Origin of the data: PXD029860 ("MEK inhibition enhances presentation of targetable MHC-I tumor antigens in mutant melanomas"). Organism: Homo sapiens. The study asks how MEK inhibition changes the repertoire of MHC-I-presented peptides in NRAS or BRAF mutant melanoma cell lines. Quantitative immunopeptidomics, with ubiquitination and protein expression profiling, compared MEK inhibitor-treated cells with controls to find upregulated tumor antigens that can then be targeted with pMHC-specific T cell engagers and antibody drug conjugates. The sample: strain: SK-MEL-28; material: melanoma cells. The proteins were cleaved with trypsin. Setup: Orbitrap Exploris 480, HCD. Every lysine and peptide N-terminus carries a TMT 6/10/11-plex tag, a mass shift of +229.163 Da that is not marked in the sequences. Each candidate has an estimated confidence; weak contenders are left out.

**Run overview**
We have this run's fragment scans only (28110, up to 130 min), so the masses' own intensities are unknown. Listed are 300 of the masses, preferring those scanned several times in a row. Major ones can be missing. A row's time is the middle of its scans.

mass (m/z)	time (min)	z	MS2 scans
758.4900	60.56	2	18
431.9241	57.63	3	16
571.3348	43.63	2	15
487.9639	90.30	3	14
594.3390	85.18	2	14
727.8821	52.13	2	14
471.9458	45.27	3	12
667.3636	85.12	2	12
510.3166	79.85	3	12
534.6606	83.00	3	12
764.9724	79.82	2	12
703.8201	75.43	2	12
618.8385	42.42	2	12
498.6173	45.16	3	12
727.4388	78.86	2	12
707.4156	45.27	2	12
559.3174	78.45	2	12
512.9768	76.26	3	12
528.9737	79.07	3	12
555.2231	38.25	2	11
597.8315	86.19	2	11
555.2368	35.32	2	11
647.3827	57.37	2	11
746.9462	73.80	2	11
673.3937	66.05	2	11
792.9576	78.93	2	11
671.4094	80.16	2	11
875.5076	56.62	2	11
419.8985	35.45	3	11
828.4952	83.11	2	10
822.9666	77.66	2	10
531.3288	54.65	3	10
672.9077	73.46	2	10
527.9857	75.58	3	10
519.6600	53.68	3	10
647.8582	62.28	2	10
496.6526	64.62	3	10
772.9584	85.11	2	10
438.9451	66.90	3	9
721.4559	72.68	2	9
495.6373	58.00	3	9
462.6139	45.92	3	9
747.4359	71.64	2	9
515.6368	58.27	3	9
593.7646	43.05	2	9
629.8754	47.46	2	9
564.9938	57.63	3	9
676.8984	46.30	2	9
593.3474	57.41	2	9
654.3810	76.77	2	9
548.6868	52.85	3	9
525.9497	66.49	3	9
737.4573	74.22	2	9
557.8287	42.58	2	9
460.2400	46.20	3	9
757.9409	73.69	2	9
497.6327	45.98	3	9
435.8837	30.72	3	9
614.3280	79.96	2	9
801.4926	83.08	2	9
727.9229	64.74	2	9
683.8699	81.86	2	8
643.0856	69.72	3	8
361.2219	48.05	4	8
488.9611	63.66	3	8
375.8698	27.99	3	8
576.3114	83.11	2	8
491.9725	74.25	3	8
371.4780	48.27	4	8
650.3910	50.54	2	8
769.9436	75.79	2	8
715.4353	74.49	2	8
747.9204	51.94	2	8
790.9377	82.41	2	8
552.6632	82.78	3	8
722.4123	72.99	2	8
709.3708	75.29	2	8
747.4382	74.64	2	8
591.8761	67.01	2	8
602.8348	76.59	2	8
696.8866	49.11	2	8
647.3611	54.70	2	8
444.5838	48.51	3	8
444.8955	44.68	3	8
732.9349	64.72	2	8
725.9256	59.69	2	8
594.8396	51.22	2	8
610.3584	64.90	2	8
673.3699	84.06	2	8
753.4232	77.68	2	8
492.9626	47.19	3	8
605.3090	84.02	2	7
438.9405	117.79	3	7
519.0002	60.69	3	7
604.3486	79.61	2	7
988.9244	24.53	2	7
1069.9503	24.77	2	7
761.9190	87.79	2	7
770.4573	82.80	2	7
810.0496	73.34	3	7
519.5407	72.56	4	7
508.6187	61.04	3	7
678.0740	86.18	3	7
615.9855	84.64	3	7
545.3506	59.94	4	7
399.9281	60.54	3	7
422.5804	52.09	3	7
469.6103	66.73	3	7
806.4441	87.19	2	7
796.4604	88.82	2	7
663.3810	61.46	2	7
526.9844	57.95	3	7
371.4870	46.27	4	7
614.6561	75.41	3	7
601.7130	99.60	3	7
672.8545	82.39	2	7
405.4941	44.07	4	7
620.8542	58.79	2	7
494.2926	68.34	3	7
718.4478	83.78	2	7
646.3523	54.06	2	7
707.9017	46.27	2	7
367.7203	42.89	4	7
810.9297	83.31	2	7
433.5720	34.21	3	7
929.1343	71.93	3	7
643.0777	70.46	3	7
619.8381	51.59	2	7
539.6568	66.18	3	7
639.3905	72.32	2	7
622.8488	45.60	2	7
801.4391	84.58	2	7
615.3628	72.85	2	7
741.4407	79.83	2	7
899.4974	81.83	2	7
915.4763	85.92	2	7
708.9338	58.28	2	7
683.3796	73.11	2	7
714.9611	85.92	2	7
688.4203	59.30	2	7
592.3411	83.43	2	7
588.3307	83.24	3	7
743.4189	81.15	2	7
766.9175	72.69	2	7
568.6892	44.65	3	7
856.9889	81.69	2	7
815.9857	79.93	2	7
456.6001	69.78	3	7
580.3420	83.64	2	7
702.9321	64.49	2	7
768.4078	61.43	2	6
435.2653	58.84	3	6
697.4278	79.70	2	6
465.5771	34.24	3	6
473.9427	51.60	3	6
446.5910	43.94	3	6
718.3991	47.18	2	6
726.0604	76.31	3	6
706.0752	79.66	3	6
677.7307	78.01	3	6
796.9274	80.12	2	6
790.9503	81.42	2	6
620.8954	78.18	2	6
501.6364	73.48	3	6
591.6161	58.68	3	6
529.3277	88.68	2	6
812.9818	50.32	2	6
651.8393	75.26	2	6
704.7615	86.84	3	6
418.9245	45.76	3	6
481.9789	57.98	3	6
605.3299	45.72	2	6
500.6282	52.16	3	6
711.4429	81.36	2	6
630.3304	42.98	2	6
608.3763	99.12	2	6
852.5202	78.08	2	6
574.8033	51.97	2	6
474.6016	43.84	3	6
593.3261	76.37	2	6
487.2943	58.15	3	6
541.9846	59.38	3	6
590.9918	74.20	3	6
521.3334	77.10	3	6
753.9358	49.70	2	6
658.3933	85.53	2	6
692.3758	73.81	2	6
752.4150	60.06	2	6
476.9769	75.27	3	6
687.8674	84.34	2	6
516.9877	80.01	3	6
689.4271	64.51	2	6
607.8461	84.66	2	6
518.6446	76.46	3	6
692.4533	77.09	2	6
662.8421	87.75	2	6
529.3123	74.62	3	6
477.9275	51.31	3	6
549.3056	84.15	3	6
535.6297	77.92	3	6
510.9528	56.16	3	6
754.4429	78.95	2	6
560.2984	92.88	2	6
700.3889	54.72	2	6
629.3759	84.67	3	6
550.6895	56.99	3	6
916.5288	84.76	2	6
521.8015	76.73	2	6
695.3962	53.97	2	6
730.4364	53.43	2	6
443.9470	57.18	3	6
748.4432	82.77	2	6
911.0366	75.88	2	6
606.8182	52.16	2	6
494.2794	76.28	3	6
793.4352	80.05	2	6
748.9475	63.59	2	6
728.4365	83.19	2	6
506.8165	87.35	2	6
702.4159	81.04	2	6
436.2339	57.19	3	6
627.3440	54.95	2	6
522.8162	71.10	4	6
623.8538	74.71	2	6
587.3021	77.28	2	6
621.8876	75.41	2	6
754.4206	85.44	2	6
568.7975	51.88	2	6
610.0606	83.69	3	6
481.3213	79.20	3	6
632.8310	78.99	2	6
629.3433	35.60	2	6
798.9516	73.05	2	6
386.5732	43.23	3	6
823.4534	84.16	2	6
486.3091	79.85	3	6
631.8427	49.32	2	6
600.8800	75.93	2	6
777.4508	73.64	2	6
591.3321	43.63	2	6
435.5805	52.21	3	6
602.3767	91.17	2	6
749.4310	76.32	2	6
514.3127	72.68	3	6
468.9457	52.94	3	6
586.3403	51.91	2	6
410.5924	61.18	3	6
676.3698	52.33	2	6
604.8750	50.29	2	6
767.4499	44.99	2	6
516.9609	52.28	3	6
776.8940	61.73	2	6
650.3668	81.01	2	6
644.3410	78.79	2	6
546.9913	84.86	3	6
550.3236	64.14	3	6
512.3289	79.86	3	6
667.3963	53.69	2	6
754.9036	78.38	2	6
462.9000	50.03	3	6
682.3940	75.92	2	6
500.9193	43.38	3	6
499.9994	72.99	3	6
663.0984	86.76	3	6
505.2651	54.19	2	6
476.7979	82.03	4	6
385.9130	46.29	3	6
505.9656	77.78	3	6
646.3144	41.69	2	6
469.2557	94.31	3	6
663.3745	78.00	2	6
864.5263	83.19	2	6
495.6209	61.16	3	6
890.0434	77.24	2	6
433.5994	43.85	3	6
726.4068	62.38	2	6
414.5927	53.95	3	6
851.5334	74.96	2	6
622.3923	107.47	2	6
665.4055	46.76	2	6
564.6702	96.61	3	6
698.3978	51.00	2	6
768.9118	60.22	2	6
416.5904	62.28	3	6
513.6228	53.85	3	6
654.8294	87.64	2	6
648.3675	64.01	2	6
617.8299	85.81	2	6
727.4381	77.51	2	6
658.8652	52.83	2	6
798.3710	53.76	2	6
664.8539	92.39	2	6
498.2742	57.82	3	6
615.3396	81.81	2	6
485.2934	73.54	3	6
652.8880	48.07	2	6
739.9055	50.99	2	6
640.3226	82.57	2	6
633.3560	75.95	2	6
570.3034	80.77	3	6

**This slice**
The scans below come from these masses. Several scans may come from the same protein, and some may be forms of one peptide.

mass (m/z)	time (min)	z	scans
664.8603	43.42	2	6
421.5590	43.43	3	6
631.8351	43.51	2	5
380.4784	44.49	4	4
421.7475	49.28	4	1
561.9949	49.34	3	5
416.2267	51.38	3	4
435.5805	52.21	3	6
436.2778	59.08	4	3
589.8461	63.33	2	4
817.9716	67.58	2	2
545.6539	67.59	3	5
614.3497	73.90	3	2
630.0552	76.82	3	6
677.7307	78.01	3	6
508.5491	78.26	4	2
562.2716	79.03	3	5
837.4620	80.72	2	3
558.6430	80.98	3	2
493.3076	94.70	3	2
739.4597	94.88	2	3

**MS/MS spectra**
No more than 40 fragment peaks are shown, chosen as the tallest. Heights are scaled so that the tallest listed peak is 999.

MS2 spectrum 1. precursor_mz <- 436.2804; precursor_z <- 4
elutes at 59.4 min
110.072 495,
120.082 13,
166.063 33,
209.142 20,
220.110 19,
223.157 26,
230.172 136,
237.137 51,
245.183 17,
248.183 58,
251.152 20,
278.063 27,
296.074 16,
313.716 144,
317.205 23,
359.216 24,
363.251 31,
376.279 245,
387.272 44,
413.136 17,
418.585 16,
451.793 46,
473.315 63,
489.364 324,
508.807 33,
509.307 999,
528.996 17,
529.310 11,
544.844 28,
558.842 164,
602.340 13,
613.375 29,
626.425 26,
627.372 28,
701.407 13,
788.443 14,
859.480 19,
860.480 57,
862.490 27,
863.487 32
Marked peaks:
mz,ion
509.31,b5²⁺
110.07,H immonium
489.36,y2
376.28,y1
558.84,b6²⁺
313.72,y3²⁺
230.17,intact tag
237.14,int. VH
451.79,b4²⁺
387.27,b3²⁺
363.25,y4²⁺
627.37,b7²⁺
223.16,int. HL-CO
626.43,y3
317.21,b1
251.15,int. HL
209.14,int. VH-CO
245.18,y2²⁺
418.59,b7³⁺
701.41,int. VKED
602.34,int. KED
Peptide call: SVKEDVHLK - 99%

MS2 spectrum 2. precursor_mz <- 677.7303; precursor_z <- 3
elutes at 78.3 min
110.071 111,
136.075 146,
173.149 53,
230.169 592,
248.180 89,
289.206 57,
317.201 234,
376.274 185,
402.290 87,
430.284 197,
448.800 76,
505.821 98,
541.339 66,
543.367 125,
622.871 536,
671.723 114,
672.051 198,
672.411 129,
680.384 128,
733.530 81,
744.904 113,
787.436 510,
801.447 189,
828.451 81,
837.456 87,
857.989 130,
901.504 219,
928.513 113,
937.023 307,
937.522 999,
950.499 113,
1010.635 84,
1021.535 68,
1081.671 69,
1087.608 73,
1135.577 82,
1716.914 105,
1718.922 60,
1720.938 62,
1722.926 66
Marked peaks:
mz,ion
230.17,intact tag
622.87,y6²⁺
787.44,b5
317.20,b1
672.05,precursor-NH3³⁺
430.28,b2
801.45,y9²⁺
376.27,y1
136.08,Y immonium
857.99,y10²⁺
672.41,b4
680.38,y7²⁺
543.37,b3
671.72,precursor-H2O³⁺
744.90,y8²⁺
950.50,b6
505.82,y4²⁺
402.29,a2
1010.64,y4
1135.58,b8
733.53,y2
828.45,b10²⁺
448.80,y3²⁺
1081.67,y5
1021.54,b7
541.34,y5²⁺
289.21,a1
Peptide call: SILEDYANYKK - 99%

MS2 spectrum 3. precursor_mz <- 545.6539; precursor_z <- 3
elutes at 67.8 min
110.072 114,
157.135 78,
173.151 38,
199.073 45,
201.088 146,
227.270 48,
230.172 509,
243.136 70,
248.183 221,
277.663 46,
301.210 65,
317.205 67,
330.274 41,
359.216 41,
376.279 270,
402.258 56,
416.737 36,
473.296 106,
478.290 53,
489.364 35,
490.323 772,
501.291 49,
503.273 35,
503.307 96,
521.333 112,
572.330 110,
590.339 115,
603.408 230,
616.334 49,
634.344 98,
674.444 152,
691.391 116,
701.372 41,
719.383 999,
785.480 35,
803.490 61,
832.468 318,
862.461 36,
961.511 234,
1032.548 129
Marked peaks:
mz,ion
719.38,b5
490.32,y2
230.17,intact tag
832.47,b6
376.28,y1
961.51,b7
603.41,y3
674.44,y4
201.09,int. EA
1032.55,b8
691.39,a5
590.34,b4
572.33,b4-H2O
473.30,y2-NH3
503.31,b3
243.14,int. EL
301.21,b1
803.49,y5
402.26,b2
701.37,b5-H2O
785.48,y5-H2O
Peptide call: ATTSELEAINK - 99%

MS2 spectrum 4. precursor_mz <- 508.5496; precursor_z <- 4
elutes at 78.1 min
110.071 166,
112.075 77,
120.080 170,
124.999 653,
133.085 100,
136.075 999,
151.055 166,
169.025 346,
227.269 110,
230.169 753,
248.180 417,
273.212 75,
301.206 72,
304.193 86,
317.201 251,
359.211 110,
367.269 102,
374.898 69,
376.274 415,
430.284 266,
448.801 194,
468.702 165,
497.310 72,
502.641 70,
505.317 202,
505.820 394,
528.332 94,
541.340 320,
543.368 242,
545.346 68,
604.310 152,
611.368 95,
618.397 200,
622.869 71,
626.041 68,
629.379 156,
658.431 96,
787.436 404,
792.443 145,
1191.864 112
Same neutral mass as scan 2, in a different charge state and at about the same time. The peaks in common include that scan's b2, b3, b5, y1, y3²⁺, y4²⁺, y5²⁺ and y6²⁺.
Marked peaks:
mz,ion
136.08,Y immonium
230.17,intact tag
376.27,y1
787.44,b5
505.82,y4²⁺
541.34,y5²⁺
430.28,b2
317.20,b1
543.37,b3
448.80,y3²⁺
792.44,y9-H2O²⁺
367.27,y2²⁺
497.31,y4-NH3²⁺
622.87,y6²⁺
Peptide call: SILEDYANYKK - 99%

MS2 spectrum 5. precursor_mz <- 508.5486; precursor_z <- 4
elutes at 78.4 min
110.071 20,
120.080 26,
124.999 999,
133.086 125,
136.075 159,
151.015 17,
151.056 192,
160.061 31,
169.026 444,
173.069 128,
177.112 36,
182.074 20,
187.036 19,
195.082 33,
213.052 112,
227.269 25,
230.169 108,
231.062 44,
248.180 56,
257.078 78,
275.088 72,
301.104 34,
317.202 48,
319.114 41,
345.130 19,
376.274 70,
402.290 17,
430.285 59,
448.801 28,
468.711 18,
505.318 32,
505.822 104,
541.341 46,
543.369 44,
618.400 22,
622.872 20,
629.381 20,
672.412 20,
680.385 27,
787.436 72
The same neutral mass as scan 2, at another charge and at about the same time. The peaks in common include that scan's b4, b5, y1, y3²⁺, y4²⁺, y5²⁺, y6²⁺ and y7²⁺.
Marked peaks:
mz,ion
136.08,Y immonium
230.17,intact tag
505.82,y4²⁺
787.44,b5
376.27,y1
430.29,b2
317.20,b1
541.34,y5²⁺
543.37,b3
448.80,y3²⁺
680.39,y7²⁺
622.87,y6²⁺
672.41,b4
402.29,a2
Peptide call: SILEDYANYKK - 99%

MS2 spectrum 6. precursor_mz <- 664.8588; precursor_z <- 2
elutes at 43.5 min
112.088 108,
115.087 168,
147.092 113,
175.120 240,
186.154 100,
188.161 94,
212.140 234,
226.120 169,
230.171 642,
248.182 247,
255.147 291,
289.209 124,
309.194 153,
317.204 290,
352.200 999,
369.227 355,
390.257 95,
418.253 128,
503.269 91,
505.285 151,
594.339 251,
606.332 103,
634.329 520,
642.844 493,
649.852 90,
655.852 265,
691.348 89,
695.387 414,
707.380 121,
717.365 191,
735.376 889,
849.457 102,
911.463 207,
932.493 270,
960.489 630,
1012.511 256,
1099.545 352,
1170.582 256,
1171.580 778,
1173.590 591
Marked peaks:
mz,ion
352.20,y3-NH3
735.38,b5
230.17,intact tag
960.49,b7
634.33,b4
695.39,y6
369.23,y3
255.15,y2-NH3
317.20,b1
932.49,a7
655.85,precursor-H2O²⁺
1012.51,y9
594.34,y5
175.12,y1
911.46,y8
717.37,b5-H2O
226.12,int. PQ
505.29,b3
418.25,b2
289.21,a1
707.38,a5
112.09,R-NH3 immonium
606.33,a4
390.26,a2
Peptide call: STSETPQPPR - 99%

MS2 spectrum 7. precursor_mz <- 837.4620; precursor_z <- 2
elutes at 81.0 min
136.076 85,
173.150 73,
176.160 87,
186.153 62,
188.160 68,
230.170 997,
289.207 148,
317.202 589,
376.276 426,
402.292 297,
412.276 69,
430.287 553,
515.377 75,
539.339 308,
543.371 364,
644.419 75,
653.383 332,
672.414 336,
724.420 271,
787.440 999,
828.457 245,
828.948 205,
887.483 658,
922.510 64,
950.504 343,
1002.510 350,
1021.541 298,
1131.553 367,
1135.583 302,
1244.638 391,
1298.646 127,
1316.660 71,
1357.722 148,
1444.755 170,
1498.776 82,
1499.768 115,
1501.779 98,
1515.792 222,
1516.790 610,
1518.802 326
Against scan 5, this peptide measures about 357.26 Da lighter. The peaks in common include scan 5's b1, b2, b3, b4, b5 and y1.
Marked peaks:
mz,ion
787.44,b5
230.17,intact tag
887.48,y5
317.20,b1
430.29,b2
376.28,y1
1244.64,y8
1131.55,y7
543.37,b3
1002.51,y6
950.50,b6
672.41,b4
653.38,y3
539.34,y2
1135.58,b8
1021.54,b7
402.29,a2
724.42,y4
828.46,precursor-H2O²⁺
828.95,precursor-NH3²⁺
289.21,a1
1357.72,y9
1298.65,b9
136.08,Y immonium
515.38,a3
644.42,a4
412.28,b2-H2O
922.51,a6
Peptide call: SILEDYANYK - 99%

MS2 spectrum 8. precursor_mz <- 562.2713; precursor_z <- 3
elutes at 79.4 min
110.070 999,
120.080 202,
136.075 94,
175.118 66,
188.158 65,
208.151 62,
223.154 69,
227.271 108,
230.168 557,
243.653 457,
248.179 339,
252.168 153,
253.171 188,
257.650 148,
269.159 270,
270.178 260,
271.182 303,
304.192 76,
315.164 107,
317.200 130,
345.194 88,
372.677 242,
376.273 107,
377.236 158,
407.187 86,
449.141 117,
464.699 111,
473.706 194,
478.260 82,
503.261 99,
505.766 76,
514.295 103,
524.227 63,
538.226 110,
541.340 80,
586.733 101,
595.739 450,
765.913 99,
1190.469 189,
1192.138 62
Marked peaks:
mz,ion
110.07,H immonium
230.17,intact tag
595.74,b8²⁺
269.16,y2
372.68,b4²⁺
120.08,F immonium
473.71,b6²⁺
1190.47,b8
377.24,b1
257.65,b2²⁺
464.70,b6-H2O²⁺
538.23,b7²⁺
315.16,b3²⁺
514.30,b2
586.73,b8-H2O²⁺
407.19,b5-H2O²⁺
Peptide call: FHDDSDEDLLHI - 99%

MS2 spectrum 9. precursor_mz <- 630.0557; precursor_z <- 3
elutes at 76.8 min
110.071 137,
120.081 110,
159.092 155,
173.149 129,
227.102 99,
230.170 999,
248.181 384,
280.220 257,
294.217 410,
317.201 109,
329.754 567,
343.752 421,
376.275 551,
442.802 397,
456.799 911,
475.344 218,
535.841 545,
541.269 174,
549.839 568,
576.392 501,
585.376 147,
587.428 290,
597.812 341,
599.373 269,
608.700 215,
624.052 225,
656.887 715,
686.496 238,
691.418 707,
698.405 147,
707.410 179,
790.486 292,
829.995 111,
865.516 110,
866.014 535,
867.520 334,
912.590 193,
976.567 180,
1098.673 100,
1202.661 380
Marked peaks:
mz,ion
230.17,intact tag
456.80,b4²⁺
656.89,b7²⁺
691.42,y4
549.84,b5²⁺
376.28,y1
576.39,y3
343.75,b2²⁺
294.22,b1²⁺
1202.66,y8
790.49,y5
587.43,b1
599.37,b6²⁺
686.50,b2
624.05,precursor-H2O³⁺
475.34,y2
912.59,b4
976.57,y6
707.41,b8²⁺
159.09,W immonium
698.41,b8-H2O²⁺
1098.67,b5
227.10,int. PE
Peptide call: KVPEWVDTVK - 99%

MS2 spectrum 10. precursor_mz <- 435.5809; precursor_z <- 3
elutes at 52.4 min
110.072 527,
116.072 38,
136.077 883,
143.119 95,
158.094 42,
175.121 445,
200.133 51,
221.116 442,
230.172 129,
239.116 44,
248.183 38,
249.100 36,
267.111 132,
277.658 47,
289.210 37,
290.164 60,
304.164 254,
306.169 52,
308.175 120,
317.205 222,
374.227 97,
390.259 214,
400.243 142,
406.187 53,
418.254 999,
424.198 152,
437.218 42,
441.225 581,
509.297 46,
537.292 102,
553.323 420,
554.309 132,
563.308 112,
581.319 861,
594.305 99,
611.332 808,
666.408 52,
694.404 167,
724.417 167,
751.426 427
Marked peaks:
mz,ion
418.25,b2
136.08,Y immonium
581.32,b3
611.33,y5
441.23,y3
110.07,H immonium
175.12,y1
221.12,y3²⁺
751.43,b5
553.32,a3
304.16,y2
317.21,b1
390.26,a2
694.40,b4
724.42,y6
424.20,y3-NH3
400.24,b2-H2O
267.11,int. HE
554.31,y4
230.17,intact tag
308.18,int. GIH
563.31,b3-H2O
594.31,y5-NH3
666.41,a4
306.17,y5²⁺
277.66,y4²⁺
239.12,int. HE-CO
158.09,y1-NH3
437.22,int. GIHE
289.21,a1
249.10,int. HE-H2O
Peptide call: STYLGIHER - 99%

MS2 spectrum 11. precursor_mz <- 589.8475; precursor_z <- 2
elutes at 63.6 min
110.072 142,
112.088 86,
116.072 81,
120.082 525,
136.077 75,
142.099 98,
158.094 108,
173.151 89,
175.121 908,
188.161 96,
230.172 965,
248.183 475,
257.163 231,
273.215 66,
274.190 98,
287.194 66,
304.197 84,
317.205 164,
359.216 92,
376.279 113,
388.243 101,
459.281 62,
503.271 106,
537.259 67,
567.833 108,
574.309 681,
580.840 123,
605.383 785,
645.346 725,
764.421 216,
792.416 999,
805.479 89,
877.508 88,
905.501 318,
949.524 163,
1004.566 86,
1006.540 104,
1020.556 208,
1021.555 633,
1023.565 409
Marked peaks:
mz,ion
792.42,b6
230.17,intact tag
175.12,y1
605.38,y5
645.35,b5
574.31,b4
120.08,F immonium
905.50,b7
257.16,y2-NH3
764.42,a6
580.84,precursor-H2O²⁺
158.09,y1-NH3
388.24,b2
274.19,y2
877.51,a7
112.09,R-NH3 immonium
1004.57,b8
287.19,b1
459.28,b3
Peptide call: GTADAFIVR - 99%

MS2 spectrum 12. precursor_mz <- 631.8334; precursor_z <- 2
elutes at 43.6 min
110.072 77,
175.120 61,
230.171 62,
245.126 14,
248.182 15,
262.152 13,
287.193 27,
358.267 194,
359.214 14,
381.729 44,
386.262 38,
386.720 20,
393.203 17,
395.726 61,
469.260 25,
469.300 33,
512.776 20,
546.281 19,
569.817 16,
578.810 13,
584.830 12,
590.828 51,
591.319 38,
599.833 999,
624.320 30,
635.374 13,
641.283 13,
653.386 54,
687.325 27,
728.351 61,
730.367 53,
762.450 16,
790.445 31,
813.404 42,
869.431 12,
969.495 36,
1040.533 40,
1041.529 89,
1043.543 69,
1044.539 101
Marked peaks:
mz,ion
599.83,precursor-CH4SO²⁺
358.27,a2
110.07,H immonium
230.17,intact tag
175.12,y1
653.39,b5-CH4SO
730.37,y6
813.40,y7-CH4SO
386.26,b2
469.30,b3-CH4SO
790.45,b6-CH4SO
287.19,b1
546.28,y4
245.13,y2-NH3
262.15,y2
Peptide call: GVM[Oxidation]PSHFSR - 90%

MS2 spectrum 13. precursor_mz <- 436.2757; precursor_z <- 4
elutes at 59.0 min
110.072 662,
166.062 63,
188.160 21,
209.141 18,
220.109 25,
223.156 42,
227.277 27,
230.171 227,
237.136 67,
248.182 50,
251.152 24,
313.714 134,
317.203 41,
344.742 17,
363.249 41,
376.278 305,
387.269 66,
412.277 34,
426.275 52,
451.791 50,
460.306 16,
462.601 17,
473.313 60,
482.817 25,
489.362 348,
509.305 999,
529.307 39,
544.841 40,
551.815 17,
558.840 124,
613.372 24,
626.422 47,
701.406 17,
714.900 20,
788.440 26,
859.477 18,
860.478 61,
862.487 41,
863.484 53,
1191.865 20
Same precursor as scan 1 and at about the same time. Recurring here: that scan's b4²⁺, b5²⁺, b6²⁺, y1, y2, y3, y3²⁺ and y4²⁺.
Marked peaks:
mz,ion
509.31,b5²⁺
110.07,H immonium
489.36,y2
376.28,y1
230.17,intact tag
313.71,y3²⁺
558.84,b6²⁺
237.14,int. VH
387.27,b3²⁺
451.79,b4²⁺
626.42,y3
223.16,int. HL-CO
363.25,y4²⁺
317.20,b1
251.15,int. HL
209.14,int. VH-CO
701.41,int. VKED
Peptide call: SVKEDVHLK - 99%

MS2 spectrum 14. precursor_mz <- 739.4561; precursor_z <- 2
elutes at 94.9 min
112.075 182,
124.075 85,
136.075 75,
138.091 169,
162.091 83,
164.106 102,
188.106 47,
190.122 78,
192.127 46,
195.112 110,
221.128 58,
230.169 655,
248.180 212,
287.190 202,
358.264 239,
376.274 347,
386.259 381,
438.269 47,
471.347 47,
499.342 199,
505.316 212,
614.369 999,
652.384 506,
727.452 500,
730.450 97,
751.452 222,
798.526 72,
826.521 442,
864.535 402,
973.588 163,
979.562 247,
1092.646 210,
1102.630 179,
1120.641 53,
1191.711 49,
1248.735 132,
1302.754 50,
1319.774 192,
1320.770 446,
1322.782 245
Marked peaks:
mz,ion
614.37,b4
230.17,intact tag
652.38,y3
727.45,b5
826.52,b6
864.54,y5
386.26,b2
376.27,y1
979.56,y6
358.26,a2
751.45,y4
505.32,y2
1092.65,y7
287.19,b1
499.34,b3
1102.63,b8
973.59,b7
730.45,precursor-H2O²⁺
798.53,a6
1191.71,y8
471.35,a3
Peptide call: GVIDLVFEK - 99%

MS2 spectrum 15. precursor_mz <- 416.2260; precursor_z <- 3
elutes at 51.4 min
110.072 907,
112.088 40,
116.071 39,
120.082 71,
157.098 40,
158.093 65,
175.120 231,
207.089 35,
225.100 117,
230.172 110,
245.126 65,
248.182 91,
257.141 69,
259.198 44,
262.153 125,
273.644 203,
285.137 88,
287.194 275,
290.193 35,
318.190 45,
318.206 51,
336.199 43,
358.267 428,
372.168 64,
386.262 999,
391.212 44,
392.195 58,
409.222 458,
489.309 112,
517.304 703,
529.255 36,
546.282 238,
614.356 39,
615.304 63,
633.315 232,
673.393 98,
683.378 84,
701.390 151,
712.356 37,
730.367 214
Relative to scan 12, the neutral mass is about 16.00 Da lighter. Shared peaks include scan 12's b1, b2, y1, y2, y4 and y6.
Marked peaks:
mz,ion
386.26,b2
110.07,H immonium
517.30,b3
409.22,y3
358.27,a2
287.19,b1
546.28,y4
633.32,y5
175.12,y1
730.37,y6
273.64,y4²⁺
701.39,b5
262.15,y2
225.10,int. SH
489.31,a3
230.17,intact tag
673.39,a5
285.14,int. HF
683.38,b5-H2O
120.08,F immonium
257.14,int. HF-CO
158.09,y1-NH3
245.13,y2-NH3
372.17,int. SHF
615.30,y5-H2O
392.20,y3-NH3
391.21,y3-H2O
259.20,a1
112.09,R-NH3 immonium
614.36,b4
712.36,y6-H2O
529.26,y4-NH3
207.09,int. SH-H2O
Peptide call: GVMPSHFSR - 99%

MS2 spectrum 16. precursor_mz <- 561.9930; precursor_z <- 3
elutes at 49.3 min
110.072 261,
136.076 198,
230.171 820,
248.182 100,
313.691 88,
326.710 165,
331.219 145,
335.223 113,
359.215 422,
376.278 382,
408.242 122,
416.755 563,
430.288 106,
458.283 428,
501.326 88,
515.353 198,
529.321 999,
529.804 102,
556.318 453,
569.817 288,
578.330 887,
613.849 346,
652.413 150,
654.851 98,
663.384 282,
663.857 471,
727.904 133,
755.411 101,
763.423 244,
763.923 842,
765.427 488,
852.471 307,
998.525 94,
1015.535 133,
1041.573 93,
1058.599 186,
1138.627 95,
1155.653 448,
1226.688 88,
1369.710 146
Marked peaks:
mz,ion
529.32,b3
578.33,y7²⁺
230.17,intact tag
416.76,y4²⁺
556.32,precursor-NH3³⁺
1155.65,y7
458.28,b2
359.22,b1
376.28,y1
613.85,y8²⁺
852.47,b6
569.82,y7-NH3²⁺
663.38,y9²⁺
110.07,H immonium
136.08,Y immonium
515.35,y2-NH3
1058.60,y6
326.71,y3-NH3²⁺
652.41,y3-NH3
331.22,a1
1015.54,b7
408.24,y4-NH3²⁺
335.22,y3²⁺
430.29,a2
529.80,y6²⁺
654.85,b9²⁺
1138.63,y7-NH3
1041.57,y6-NH3
501.33,a3
1226.69,y8
Peptide call: EVAPPEYHRK - 99%

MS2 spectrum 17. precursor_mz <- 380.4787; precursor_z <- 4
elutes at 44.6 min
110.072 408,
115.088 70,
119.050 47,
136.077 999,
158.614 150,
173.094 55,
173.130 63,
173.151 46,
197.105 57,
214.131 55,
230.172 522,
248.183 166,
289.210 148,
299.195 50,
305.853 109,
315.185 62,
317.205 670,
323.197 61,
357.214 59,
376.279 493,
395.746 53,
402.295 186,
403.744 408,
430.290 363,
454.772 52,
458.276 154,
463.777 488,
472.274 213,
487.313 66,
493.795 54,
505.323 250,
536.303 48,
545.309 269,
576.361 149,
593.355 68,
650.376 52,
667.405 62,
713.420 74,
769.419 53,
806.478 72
Marked peaks:
mz,ion
136.08,Y immonium
317.21,b1
230.17,intact tag
376.28,y1
463.78,y6²⁺
110.07,H immonium
403.74,b5²⁺
430.29,b2
545.31,y7²⁺
505.32,y2
472.27,b6²⁺
402.30,a2
576.36,y3
289.21,a1
713.42,y4
806.48,b5
593.36,b3
487.31,y2-H2O
315.19,b6³⁺
357.21,y4²⁺
214.13,int. GR
454.77,y6-H2O²⁺
650.38,b4
536.30,y7-H2O²⁺
Peptide call: SLYGRHAEK - 99%

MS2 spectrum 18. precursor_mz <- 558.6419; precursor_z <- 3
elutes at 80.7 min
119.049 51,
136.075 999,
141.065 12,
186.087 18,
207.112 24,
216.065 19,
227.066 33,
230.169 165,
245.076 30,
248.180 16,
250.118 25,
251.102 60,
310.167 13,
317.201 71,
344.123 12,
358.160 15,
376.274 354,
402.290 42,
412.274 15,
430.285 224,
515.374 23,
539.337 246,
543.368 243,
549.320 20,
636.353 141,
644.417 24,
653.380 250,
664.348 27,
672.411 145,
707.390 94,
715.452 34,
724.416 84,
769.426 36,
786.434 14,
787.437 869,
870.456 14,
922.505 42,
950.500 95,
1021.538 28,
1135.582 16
Same neutral mass as scan 7, at another charge and at about the same time. Recurring here: scan 7's b5, b6, b7, b8, y1, y2, y3 and y4.
Marked peaks:
mz,ion
136.08,Y immonium
787.44,b5
376.27,y1
653.38,y3
539.34,y2
543.37,b3
430.29,b2
230.17,intact tag
672.41,b4
636.35,y3-NH3
950.50,b6
707.39,y4-NH3
724.42,y4
317.20,b1
922.51,a6
402.29,a2
769.43,b5-H2O
227.07,int. ED-H2O
245.08,int. ED
1021.54,b7
644.42,a4
515.37,a3
186.09,int. AN
1135.58,b8
358.16,int. LED
412.27,b2-H2O
870.46,y5-NH3
Peptide call: SILEDYANYK - 99%

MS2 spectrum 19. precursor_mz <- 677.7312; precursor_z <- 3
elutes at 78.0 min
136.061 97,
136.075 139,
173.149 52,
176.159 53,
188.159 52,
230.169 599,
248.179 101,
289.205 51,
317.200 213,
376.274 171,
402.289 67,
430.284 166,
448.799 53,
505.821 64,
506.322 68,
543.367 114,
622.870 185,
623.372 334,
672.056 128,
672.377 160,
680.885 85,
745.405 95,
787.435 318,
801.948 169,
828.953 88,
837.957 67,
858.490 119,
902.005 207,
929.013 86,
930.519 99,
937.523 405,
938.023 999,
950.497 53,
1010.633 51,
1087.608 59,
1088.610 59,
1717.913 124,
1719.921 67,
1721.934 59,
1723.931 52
The same neutral mass as scan 4, at another charge and at about the same time. Shared peaks include that scan's b1, b2, b3, b5, y1, y3²⁺, y4²⁺ and y6²⁺.
Marked peaks:
mz,ion
230.17,intact tag
787.44,b5
317.20,b1
622.87,y6²⁺
376.27,y1
430.28,b2
136.08,Y immonium
672.06,precursor-NH3³⁺
543.37,b3
506.32,y4²⁺ isotope
402.29,a2
505.82,y4²⁺
448.80,y3²⁺
950.50,b6
289.21,a1
1010.63,y4
Peptide call: SILEDYANYKK - 99%

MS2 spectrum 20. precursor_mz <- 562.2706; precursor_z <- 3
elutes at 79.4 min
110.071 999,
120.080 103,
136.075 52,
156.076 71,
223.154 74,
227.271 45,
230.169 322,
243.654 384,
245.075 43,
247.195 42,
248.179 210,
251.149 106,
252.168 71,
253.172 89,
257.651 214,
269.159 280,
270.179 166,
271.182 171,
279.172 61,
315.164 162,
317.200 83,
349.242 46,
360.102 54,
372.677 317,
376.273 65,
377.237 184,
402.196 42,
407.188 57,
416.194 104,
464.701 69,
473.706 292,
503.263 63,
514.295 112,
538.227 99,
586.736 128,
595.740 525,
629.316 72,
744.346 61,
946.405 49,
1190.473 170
Same precursor as scan 8 and at about the same time. Shared peaks include that scan's b2²⁺, b3²⁺, b4²⁺, b6²⁺, b7²⁺, b8, b8²⁺ and y2.
Marked peaks:
mz,ion
110.07,H immonium
595.74,b8²⁺
230.17,intact tag
372.68,b4²⁺
473.71,b6²⁺
269.16,y2
257.65,b2²⁺
377.24,b1
1190.47,b8
315.16,b3²⁺
586.74,b8-H2O²⁺
514.30,b2
251.15,y2-H2O
416.19,b5²⁺
120.08,F immonium
538.23,b7²⁺
629.32,b3
464.70,b6-H2O²⁺
744.35,b4
407.19,b5-H2O²⁺
360.10,int. DED
946.41,b6
349.24,a1
245.08,int. DE
Peptide call: FHDDSDEDLLHI - 99%

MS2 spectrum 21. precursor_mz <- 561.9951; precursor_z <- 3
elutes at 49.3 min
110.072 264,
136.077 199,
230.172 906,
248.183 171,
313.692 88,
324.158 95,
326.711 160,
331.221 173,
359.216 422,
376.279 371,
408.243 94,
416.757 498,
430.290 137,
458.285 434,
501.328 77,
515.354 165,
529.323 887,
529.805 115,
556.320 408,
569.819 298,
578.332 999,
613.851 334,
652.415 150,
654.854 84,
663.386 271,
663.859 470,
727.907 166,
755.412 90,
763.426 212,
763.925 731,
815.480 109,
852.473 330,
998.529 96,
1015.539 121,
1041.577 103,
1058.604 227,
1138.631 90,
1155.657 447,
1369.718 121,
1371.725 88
The same precursor as scan 16 and at about the same time. The peaks in common include scan 16's y1, y4²⁺, y6, y6²⁺, y7, y7²⁺, y8²⁺ and y9²⁺.
Marked peaks:
mz,ion
578.33,y7²⁺
230.17,intact tag
529.32,b3
416.76,y4²⁺
1155.66,y7
458.29,b2
359.22,b1
556.32,precursor-NH3³⁺
376.28,y1
613.85,y8²⁺
852.47,b6
569.82,y7-NH3²⁺
663.39,y9²⁺
110.07,H immonium
1058.60,y6
136.08,Y immonium
331.22,a1
515.35,y2-NH3
326.71,y3-NH3²⁺
652.42,y3-NH3
430.29,a2
1015.54,b7
529.81,y6²⁺
815.48,y4-NH3
1041.58,y6-NH3
324.16,int. PPE
408.24,y4-NH3²⁺
1138.63,y7-NH3
654.85,b9²⁺
501.33,a3
Peptide call: EVAPPEYHRK - 99%

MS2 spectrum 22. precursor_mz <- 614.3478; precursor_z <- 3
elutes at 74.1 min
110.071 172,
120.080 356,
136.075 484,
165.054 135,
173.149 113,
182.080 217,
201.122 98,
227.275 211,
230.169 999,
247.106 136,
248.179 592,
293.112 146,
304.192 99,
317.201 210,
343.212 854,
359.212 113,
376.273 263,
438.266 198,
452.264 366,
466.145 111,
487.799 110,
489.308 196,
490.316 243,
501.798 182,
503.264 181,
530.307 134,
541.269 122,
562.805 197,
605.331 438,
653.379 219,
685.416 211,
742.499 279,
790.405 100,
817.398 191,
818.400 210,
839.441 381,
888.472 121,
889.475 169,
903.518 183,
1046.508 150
Marked peaks:
mz,ion
230.17,intact tag
343.21,b4²⁺
136.08,Y immonium
839.44,y5
452.26,b6²⁺
120.08,F immonium
376.27,y1
490.32,y2
653.38,y3
685.42,b4
903.52,b6
501.80,b7²⁺
530.31,b8²⁺
Peptide call: RALDFAVGEYNK - 99%

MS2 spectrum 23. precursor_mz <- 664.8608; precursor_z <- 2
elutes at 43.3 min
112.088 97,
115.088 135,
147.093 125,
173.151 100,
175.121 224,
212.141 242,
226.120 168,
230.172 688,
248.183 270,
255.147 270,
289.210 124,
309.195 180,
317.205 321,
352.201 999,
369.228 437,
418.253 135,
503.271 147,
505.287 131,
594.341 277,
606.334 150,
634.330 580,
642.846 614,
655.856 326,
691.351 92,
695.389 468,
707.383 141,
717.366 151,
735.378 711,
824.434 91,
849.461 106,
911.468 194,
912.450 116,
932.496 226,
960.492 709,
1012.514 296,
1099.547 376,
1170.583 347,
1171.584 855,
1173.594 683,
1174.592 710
The same precursor as scan 6 and at about the same time. Recurring here: that scan's b5, b7, y1, y3, y5, y6, y8 and y9.
Marked peaks:
mz,ion
352.20,y3-NH3
735.38,b5
960.49,b7
230.17,intact tag
634.33,b4
695.39,y6
369.23,y3
655.86,precursor-H2O²⁺
317.21,b1
1012.51,y9
594.34,y5
255.15,y2-NH3
932.50,a7
175.12,y1
911.47,y8
226.12,int. PQ
717.37,b5-H2O
606.33,a4
707.38,a5
418.25,b2
505.29,b3
289.21,a1
112.09,R-NH3 immonium
824.43,y7
Peptide call: STSETPQPPR - 99%

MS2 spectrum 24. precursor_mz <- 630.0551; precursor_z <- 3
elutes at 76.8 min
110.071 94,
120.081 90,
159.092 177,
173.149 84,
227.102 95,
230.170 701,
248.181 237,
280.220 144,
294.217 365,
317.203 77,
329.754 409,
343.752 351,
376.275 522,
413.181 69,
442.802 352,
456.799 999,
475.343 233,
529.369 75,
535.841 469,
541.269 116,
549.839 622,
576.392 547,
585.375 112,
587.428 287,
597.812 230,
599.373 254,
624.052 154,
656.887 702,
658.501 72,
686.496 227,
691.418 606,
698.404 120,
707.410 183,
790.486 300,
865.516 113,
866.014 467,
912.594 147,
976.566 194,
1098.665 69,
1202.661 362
Same precursor as scan 9 and at about the same time. Recurring here: that scan's b8²⁺, y1, y2, y3, y4, y5, y6 and y8.
Marked peaks:
mz,ion
456.80,b4²⁺
656.89,b7²⁺
230.17,intact tag
549.84,b5²⁺
691.42,y4
576.39,y3
376.28,y1
294.22,b1²⁺
1202.66,y8
343.75,b2²⁺
790.49,y5
587.43,b1
599.37,b6²⁺
475.34,y2
686.50,b2
976.57,y6
707.41,b8²⁺
159.09,W immonium
624.05,precursor-H2O³⁺
912.59,b4
698.40,b8-H2O²⁺
227.10,int. PE
658.50,a2
1098.67,b5
413.18,int. PEW
Peptide call: KVPEWVDTVK - 99%

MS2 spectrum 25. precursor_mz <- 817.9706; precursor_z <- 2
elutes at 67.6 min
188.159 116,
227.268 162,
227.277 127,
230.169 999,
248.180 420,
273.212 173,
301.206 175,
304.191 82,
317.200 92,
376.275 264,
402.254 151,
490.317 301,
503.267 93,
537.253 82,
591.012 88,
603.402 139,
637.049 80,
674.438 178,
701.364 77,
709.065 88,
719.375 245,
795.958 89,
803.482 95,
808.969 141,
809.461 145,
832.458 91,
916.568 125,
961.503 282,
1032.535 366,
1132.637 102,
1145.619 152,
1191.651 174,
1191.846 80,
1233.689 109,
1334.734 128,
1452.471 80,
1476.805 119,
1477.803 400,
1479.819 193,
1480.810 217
The same neutral mass as scan 3, at another charge and at about the same time. Recurring here: scan 3's b6, b7, b8, y1, y2, y3, y4 and y5.
Marked peaks:
mz,ion
230.17,intact tag
1032.54,b8
490.32,y2
961.50,b7
376.28,y1
719.38,b5
674.44,y4
301.21,b1
273.21,a1
1145.62,b9
402.25,b2
809.46,precursor-NH3²⁺
808.97,precursor-H2O²⁺
603.40,y3
1334.73,y10
916.57,y6
1233.69,y9
1132.64,y8
803.48,y5
832.46,b6
701.36,b5-H2O
Peptide call: ATTSELEAINK - 99%

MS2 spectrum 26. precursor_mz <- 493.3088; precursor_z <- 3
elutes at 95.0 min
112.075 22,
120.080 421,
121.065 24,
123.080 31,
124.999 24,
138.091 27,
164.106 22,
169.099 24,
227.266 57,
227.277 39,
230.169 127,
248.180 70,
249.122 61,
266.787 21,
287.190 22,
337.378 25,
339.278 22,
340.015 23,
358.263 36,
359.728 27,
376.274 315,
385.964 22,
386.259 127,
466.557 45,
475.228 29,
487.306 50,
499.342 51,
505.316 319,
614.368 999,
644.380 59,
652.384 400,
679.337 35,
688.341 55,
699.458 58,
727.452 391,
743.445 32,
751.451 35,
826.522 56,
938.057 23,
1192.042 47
The same neutral mass as scan 14, at another charge and at about the same time. Shared peaks include scan 14's b3, b4, b5, b6, y1, y2, y3 and y4.
Marked peaks:
mz,ion
614.37,b4
120.08,F immonium
652.38,y3
727.45,b5
505.32,y2
376.27,y1
230.17,intact tag
386.26,b2
699.46,a5
826.52,b6
499.34,b3
487.31,y2-H2O
358.26,a2
751.45,y4
287.19,b1
Peptide call: GVIDLVFEK - 99%

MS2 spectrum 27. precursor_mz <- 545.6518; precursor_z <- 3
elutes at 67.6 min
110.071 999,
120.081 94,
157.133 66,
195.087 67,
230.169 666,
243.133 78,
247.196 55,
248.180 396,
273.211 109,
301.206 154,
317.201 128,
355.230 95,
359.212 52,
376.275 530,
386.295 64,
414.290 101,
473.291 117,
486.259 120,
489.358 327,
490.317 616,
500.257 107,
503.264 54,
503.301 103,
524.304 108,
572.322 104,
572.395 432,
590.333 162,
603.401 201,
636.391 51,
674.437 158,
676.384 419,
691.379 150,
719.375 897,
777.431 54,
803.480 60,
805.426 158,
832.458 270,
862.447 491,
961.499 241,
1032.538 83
Same precursor as scan 3 and at about the same time. The peaks in common include that scan's b6, b7, b8, y1, y2, y3, y4 and y5.
Marked peaks:
mz,ion
719.38,b5
230.17,intact tag
490.32,y2
376.28,y1
832.46,b6
961.50,b7
603.40,y3
590.33,b4
674.44,y4
301.21,b1
691.38,a5
473.29,y2-NH3
273.21,a1
572.32,b4-H2O
503.30,b3
1032.54,b8
243.13,int. EL
803.48,y5
Peptide call: ATTSELEAINK - 99%

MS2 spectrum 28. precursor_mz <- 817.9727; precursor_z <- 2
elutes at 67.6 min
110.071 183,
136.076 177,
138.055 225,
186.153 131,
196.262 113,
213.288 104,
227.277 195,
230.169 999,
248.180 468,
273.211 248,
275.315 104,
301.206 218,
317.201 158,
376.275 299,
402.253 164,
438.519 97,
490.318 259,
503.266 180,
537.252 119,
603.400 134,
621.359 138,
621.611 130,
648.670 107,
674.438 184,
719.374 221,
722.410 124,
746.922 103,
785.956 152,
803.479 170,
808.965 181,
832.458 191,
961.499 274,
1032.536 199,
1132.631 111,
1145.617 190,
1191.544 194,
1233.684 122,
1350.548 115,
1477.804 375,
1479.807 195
Same neutral mass as scan 27, at another charge and at about the same time. The peaks in common include that scan's b6, b7, b8, y1, y2, y3, y4 and y5.
Marked peaks:
mz,ion
230.17,intact tag
376.28,y1
961.50,b7
490.32,y2
273.21,a1
719.37,b5
301.21,b1
1032.54,b8
832.46,b6
1145.62,b9
674.44,y4
808.97,precursor-H2O²⁺
803.48,y5
402.25,b2
603.40,y3
1233.68,y9
1132.63,y8
Peptide call: ATTSELEAINK - 99%

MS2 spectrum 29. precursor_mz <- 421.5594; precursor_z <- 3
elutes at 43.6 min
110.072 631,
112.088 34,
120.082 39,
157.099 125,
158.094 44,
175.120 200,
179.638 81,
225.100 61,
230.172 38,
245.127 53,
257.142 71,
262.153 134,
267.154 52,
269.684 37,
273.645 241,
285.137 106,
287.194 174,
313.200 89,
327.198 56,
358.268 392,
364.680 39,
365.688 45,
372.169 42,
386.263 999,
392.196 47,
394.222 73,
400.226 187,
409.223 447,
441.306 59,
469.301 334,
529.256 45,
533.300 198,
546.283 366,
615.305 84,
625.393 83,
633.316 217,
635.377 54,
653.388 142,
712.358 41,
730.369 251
Same neutral mass as scan 12, at another charge and at about the same time. The peaks in common include scan 12's b1, b2, y1, y2, y4 and y6.
Marked peaks:
mz,ion
386.26,b2
110.07,H immonium
409.22,y3
358.27,a2
546.28,y4
469.30,b3-CH4SO
730.37,y6
273.65,y4²⁺
633.32,y5
175.12,y1
533.30,b3
400.23,precursor-CH4SO³⁺
287.19,b1
653.39,b5-CH4SO
262.15,y2
285.14,int. HF
615.31,y5-H2O
257.14,int. HF-CO
225.10,int. SH
245.13,y2-NH3
392.20,y3-NH3
365.69,y6²⁺
529.26,y4-NH3
158.09,y1-NH3
372.17,int. SHF
712.36,y6-H2O
120.08,F immonium
230.17,intact tag
112.09,R-NH3 immonium
Peptide call: GVM[Oxidation]PSHFSR - 99%

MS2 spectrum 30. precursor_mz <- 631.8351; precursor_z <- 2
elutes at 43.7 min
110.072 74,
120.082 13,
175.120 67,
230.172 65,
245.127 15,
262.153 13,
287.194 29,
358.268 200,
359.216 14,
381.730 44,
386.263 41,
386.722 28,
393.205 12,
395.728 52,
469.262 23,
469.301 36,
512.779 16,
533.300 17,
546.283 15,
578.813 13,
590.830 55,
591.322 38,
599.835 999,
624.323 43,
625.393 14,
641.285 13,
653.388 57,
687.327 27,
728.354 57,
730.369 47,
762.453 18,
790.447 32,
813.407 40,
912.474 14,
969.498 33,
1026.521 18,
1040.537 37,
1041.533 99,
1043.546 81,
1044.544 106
Same neutral mass as scan 29, in a different charge state and at about the same time. The peaks in common include that scan's b1, b2, b3, y1, y2, y4 and y6.
Marked peaks:
mz,ion
599.84,precursor-CH4SO²⁺
358.27,a2
110.07,H immonium
175.12,y1
230.17,intact tag
653.39,b5-CH4SO
730.37,y6
386.26,b2
813.41,y7-CH4SO
469.30,b3-CH4SO
790.45,b6-CH4SO
287.19,b1
533.30,b3
546.28,y4
245.13,y2-NH3
912.47,y8-CH4SO
120.08,F immonium
262.15,y2
Peptide call: GVM[Oxidation]PSHFSR - 85%

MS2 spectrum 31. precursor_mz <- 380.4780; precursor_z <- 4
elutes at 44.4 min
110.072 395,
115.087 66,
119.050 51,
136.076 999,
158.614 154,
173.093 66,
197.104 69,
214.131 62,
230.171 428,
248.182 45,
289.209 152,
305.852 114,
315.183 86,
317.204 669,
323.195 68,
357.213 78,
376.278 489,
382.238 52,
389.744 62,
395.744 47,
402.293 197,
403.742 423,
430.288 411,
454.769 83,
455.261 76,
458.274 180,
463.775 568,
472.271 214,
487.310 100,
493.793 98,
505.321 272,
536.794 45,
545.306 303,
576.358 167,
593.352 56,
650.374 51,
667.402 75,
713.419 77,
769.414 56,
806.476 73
The same precursor as scan 17 and at about the same time. Recurring here: scan 17's b6³⁺, y1, y2, y3, y4, y4²⁺, y6²⁺ and y7²⁺.
Marked peaks:
mz,ion
136.08,Y immonium
317.20,b1
463.78,y6²⁺
376.28,y1
230.17,intact tag
403.74,b5²⁺
430.29,b2
110.07,H immonium
545.31,y7²⁺
505.32,y2
472.27,b6²⁺
402.29,a2
576.36,y3
289.21,a1
487.31,y2-H2O
315.18,b6³⁺
454.77,y6-H2O²⁺
357.21,y4²⁺
713.42,y4
455.26,y6-NH3²⁺
806.48,b5
214.13,int. GR
593.35,b3
650.37,b4
536.79,y7-NH3²⁺
Peptide call: SLYGRHAEK - 99%

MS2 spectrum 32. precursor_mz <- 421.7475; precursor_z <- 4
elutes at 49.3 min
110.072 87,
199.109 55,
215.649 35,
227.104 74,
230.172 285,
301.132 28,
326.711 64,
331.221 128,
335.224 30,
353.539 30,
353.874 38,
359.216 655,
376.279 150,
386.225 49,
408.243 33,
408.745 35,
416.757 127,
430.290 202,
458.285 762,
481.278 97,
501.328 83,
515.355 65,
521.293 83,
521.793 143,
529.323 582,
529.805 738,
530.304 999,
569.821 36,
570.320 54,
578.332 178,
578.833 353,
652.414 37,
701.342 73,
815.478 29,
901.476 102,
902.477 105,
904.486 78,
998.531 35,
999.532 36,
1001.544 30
The same neutral mass as scan 21, in a different charge state and at about the same time. The peaks in common include that scan's b1, b2, b3, y1, y4²⁺, y6²⁺ and y7²⁺.
Marked peaks:
mz,ion
458.29,b2
529.81,y6²⁺
359.22,b1
529.32,b3
230.17,intact tag
430.29,a2
578.33,y7²⁺
376.28,y1
331.22,a1
416.76,y4²⁺
481.28,y5²⁺
110.07,H immonium
501.33,a3
521.29,y6-NH3²⁺
227.10,int. PE
515.36,y2-NH3
326.71,y3-NH3²⁺
199.11,int. PE-CO
353.87,y6³⁺ isotope
652.41,y3-NH3
569.82,y7-NH3²⁺
408.75,y4-NH3²⁺ isotope
408.24,y4-NH3²⁺
353.54,y6³⁺
335.22,y3²⁺
815.48,y4-NH3
301.13,int. YH
Peptide call: EVAPPEYHRK - 99%

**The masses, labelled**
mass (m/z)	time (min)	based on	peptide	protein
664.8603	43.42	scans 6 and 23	STSETPQPPR	MORF4L1
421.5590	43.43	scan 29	GVM[Oxidation]PSHFSR	RPS19
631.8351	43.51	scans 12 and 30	GVM[Oxidation]PSHFSR	RPS19
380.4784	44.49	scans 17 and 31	SLYGRHAEK	TEX2
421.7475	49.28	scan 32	EVAPPEYHRK	MORF4L1
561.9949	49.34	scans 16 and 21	EVAPPEYHRK	MORF4L1
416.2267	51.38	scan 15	GVMPSHFSR	RPS19
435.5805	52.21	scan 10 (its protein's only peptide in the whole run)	STYLGIHER	ZNF670 (rests on one peptide)
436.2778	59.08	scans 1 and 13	SVKEDVHLK	EIF4G3
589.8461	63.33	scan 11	GTADAFIVR	IGF2R
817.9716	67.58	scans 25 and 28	ATTSELEAINK	SMC3
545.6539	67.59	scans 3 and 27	ATTSELEAINK	SMC3
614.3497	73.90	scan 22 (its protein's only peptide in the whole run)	RALDFAVGEYNK	CST3 (rests on one peptide)
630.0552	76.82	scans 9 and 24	KVPEWVDTVK	RPS19
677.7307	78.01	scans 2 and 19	SILEDYANYKK	MORF4L1
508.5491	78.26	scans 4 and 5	SILEDYANYKK	MORF4L1
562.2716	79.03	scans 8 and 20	FHDDSDEDLLHI	IGF2R
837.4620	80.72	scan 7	SILEDYANYK	MORF4L1
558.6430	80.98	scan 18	SILEDYANYK	MORF4L1
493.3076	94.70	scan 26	GVIDLVFEK	EIF4G3
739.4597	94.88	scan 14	GVIDLVFEK	EIF4G3

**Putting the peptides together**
- Scans 1, 13, 14 and 26: 2 peptides of Eukaryotic translation initiation factor 4 gamma 3 (EIF4G3, O43432). These scans cover residues 719-727 and 790-798 of its 1585 residues.
- Scans 2, 4, 5, 6, 7, 16, 18, 19, 21, 23 and 32: 4 peptides of Mortality factor 4-like protein 1 (MORF4L1, Q9UBU8). These scans cover residues 164-173, 231-241 and 351-360 of its 362 residues.
- Scans 8, 11 and 20: 2 peptides of Cation-independent mannose-6-phosphate receptor (IGF2R, P11717). These scans cover residues 1031-1039 and 2480-2491 of its 2491 residues.
- Scans 9, 12, 15, 24, 29 and 30: 2 peptides of Small ribosomal subunit protein eS19 (RPS19, P39019). These scans cover residues 29-38 and 86-94 of its 145 residues.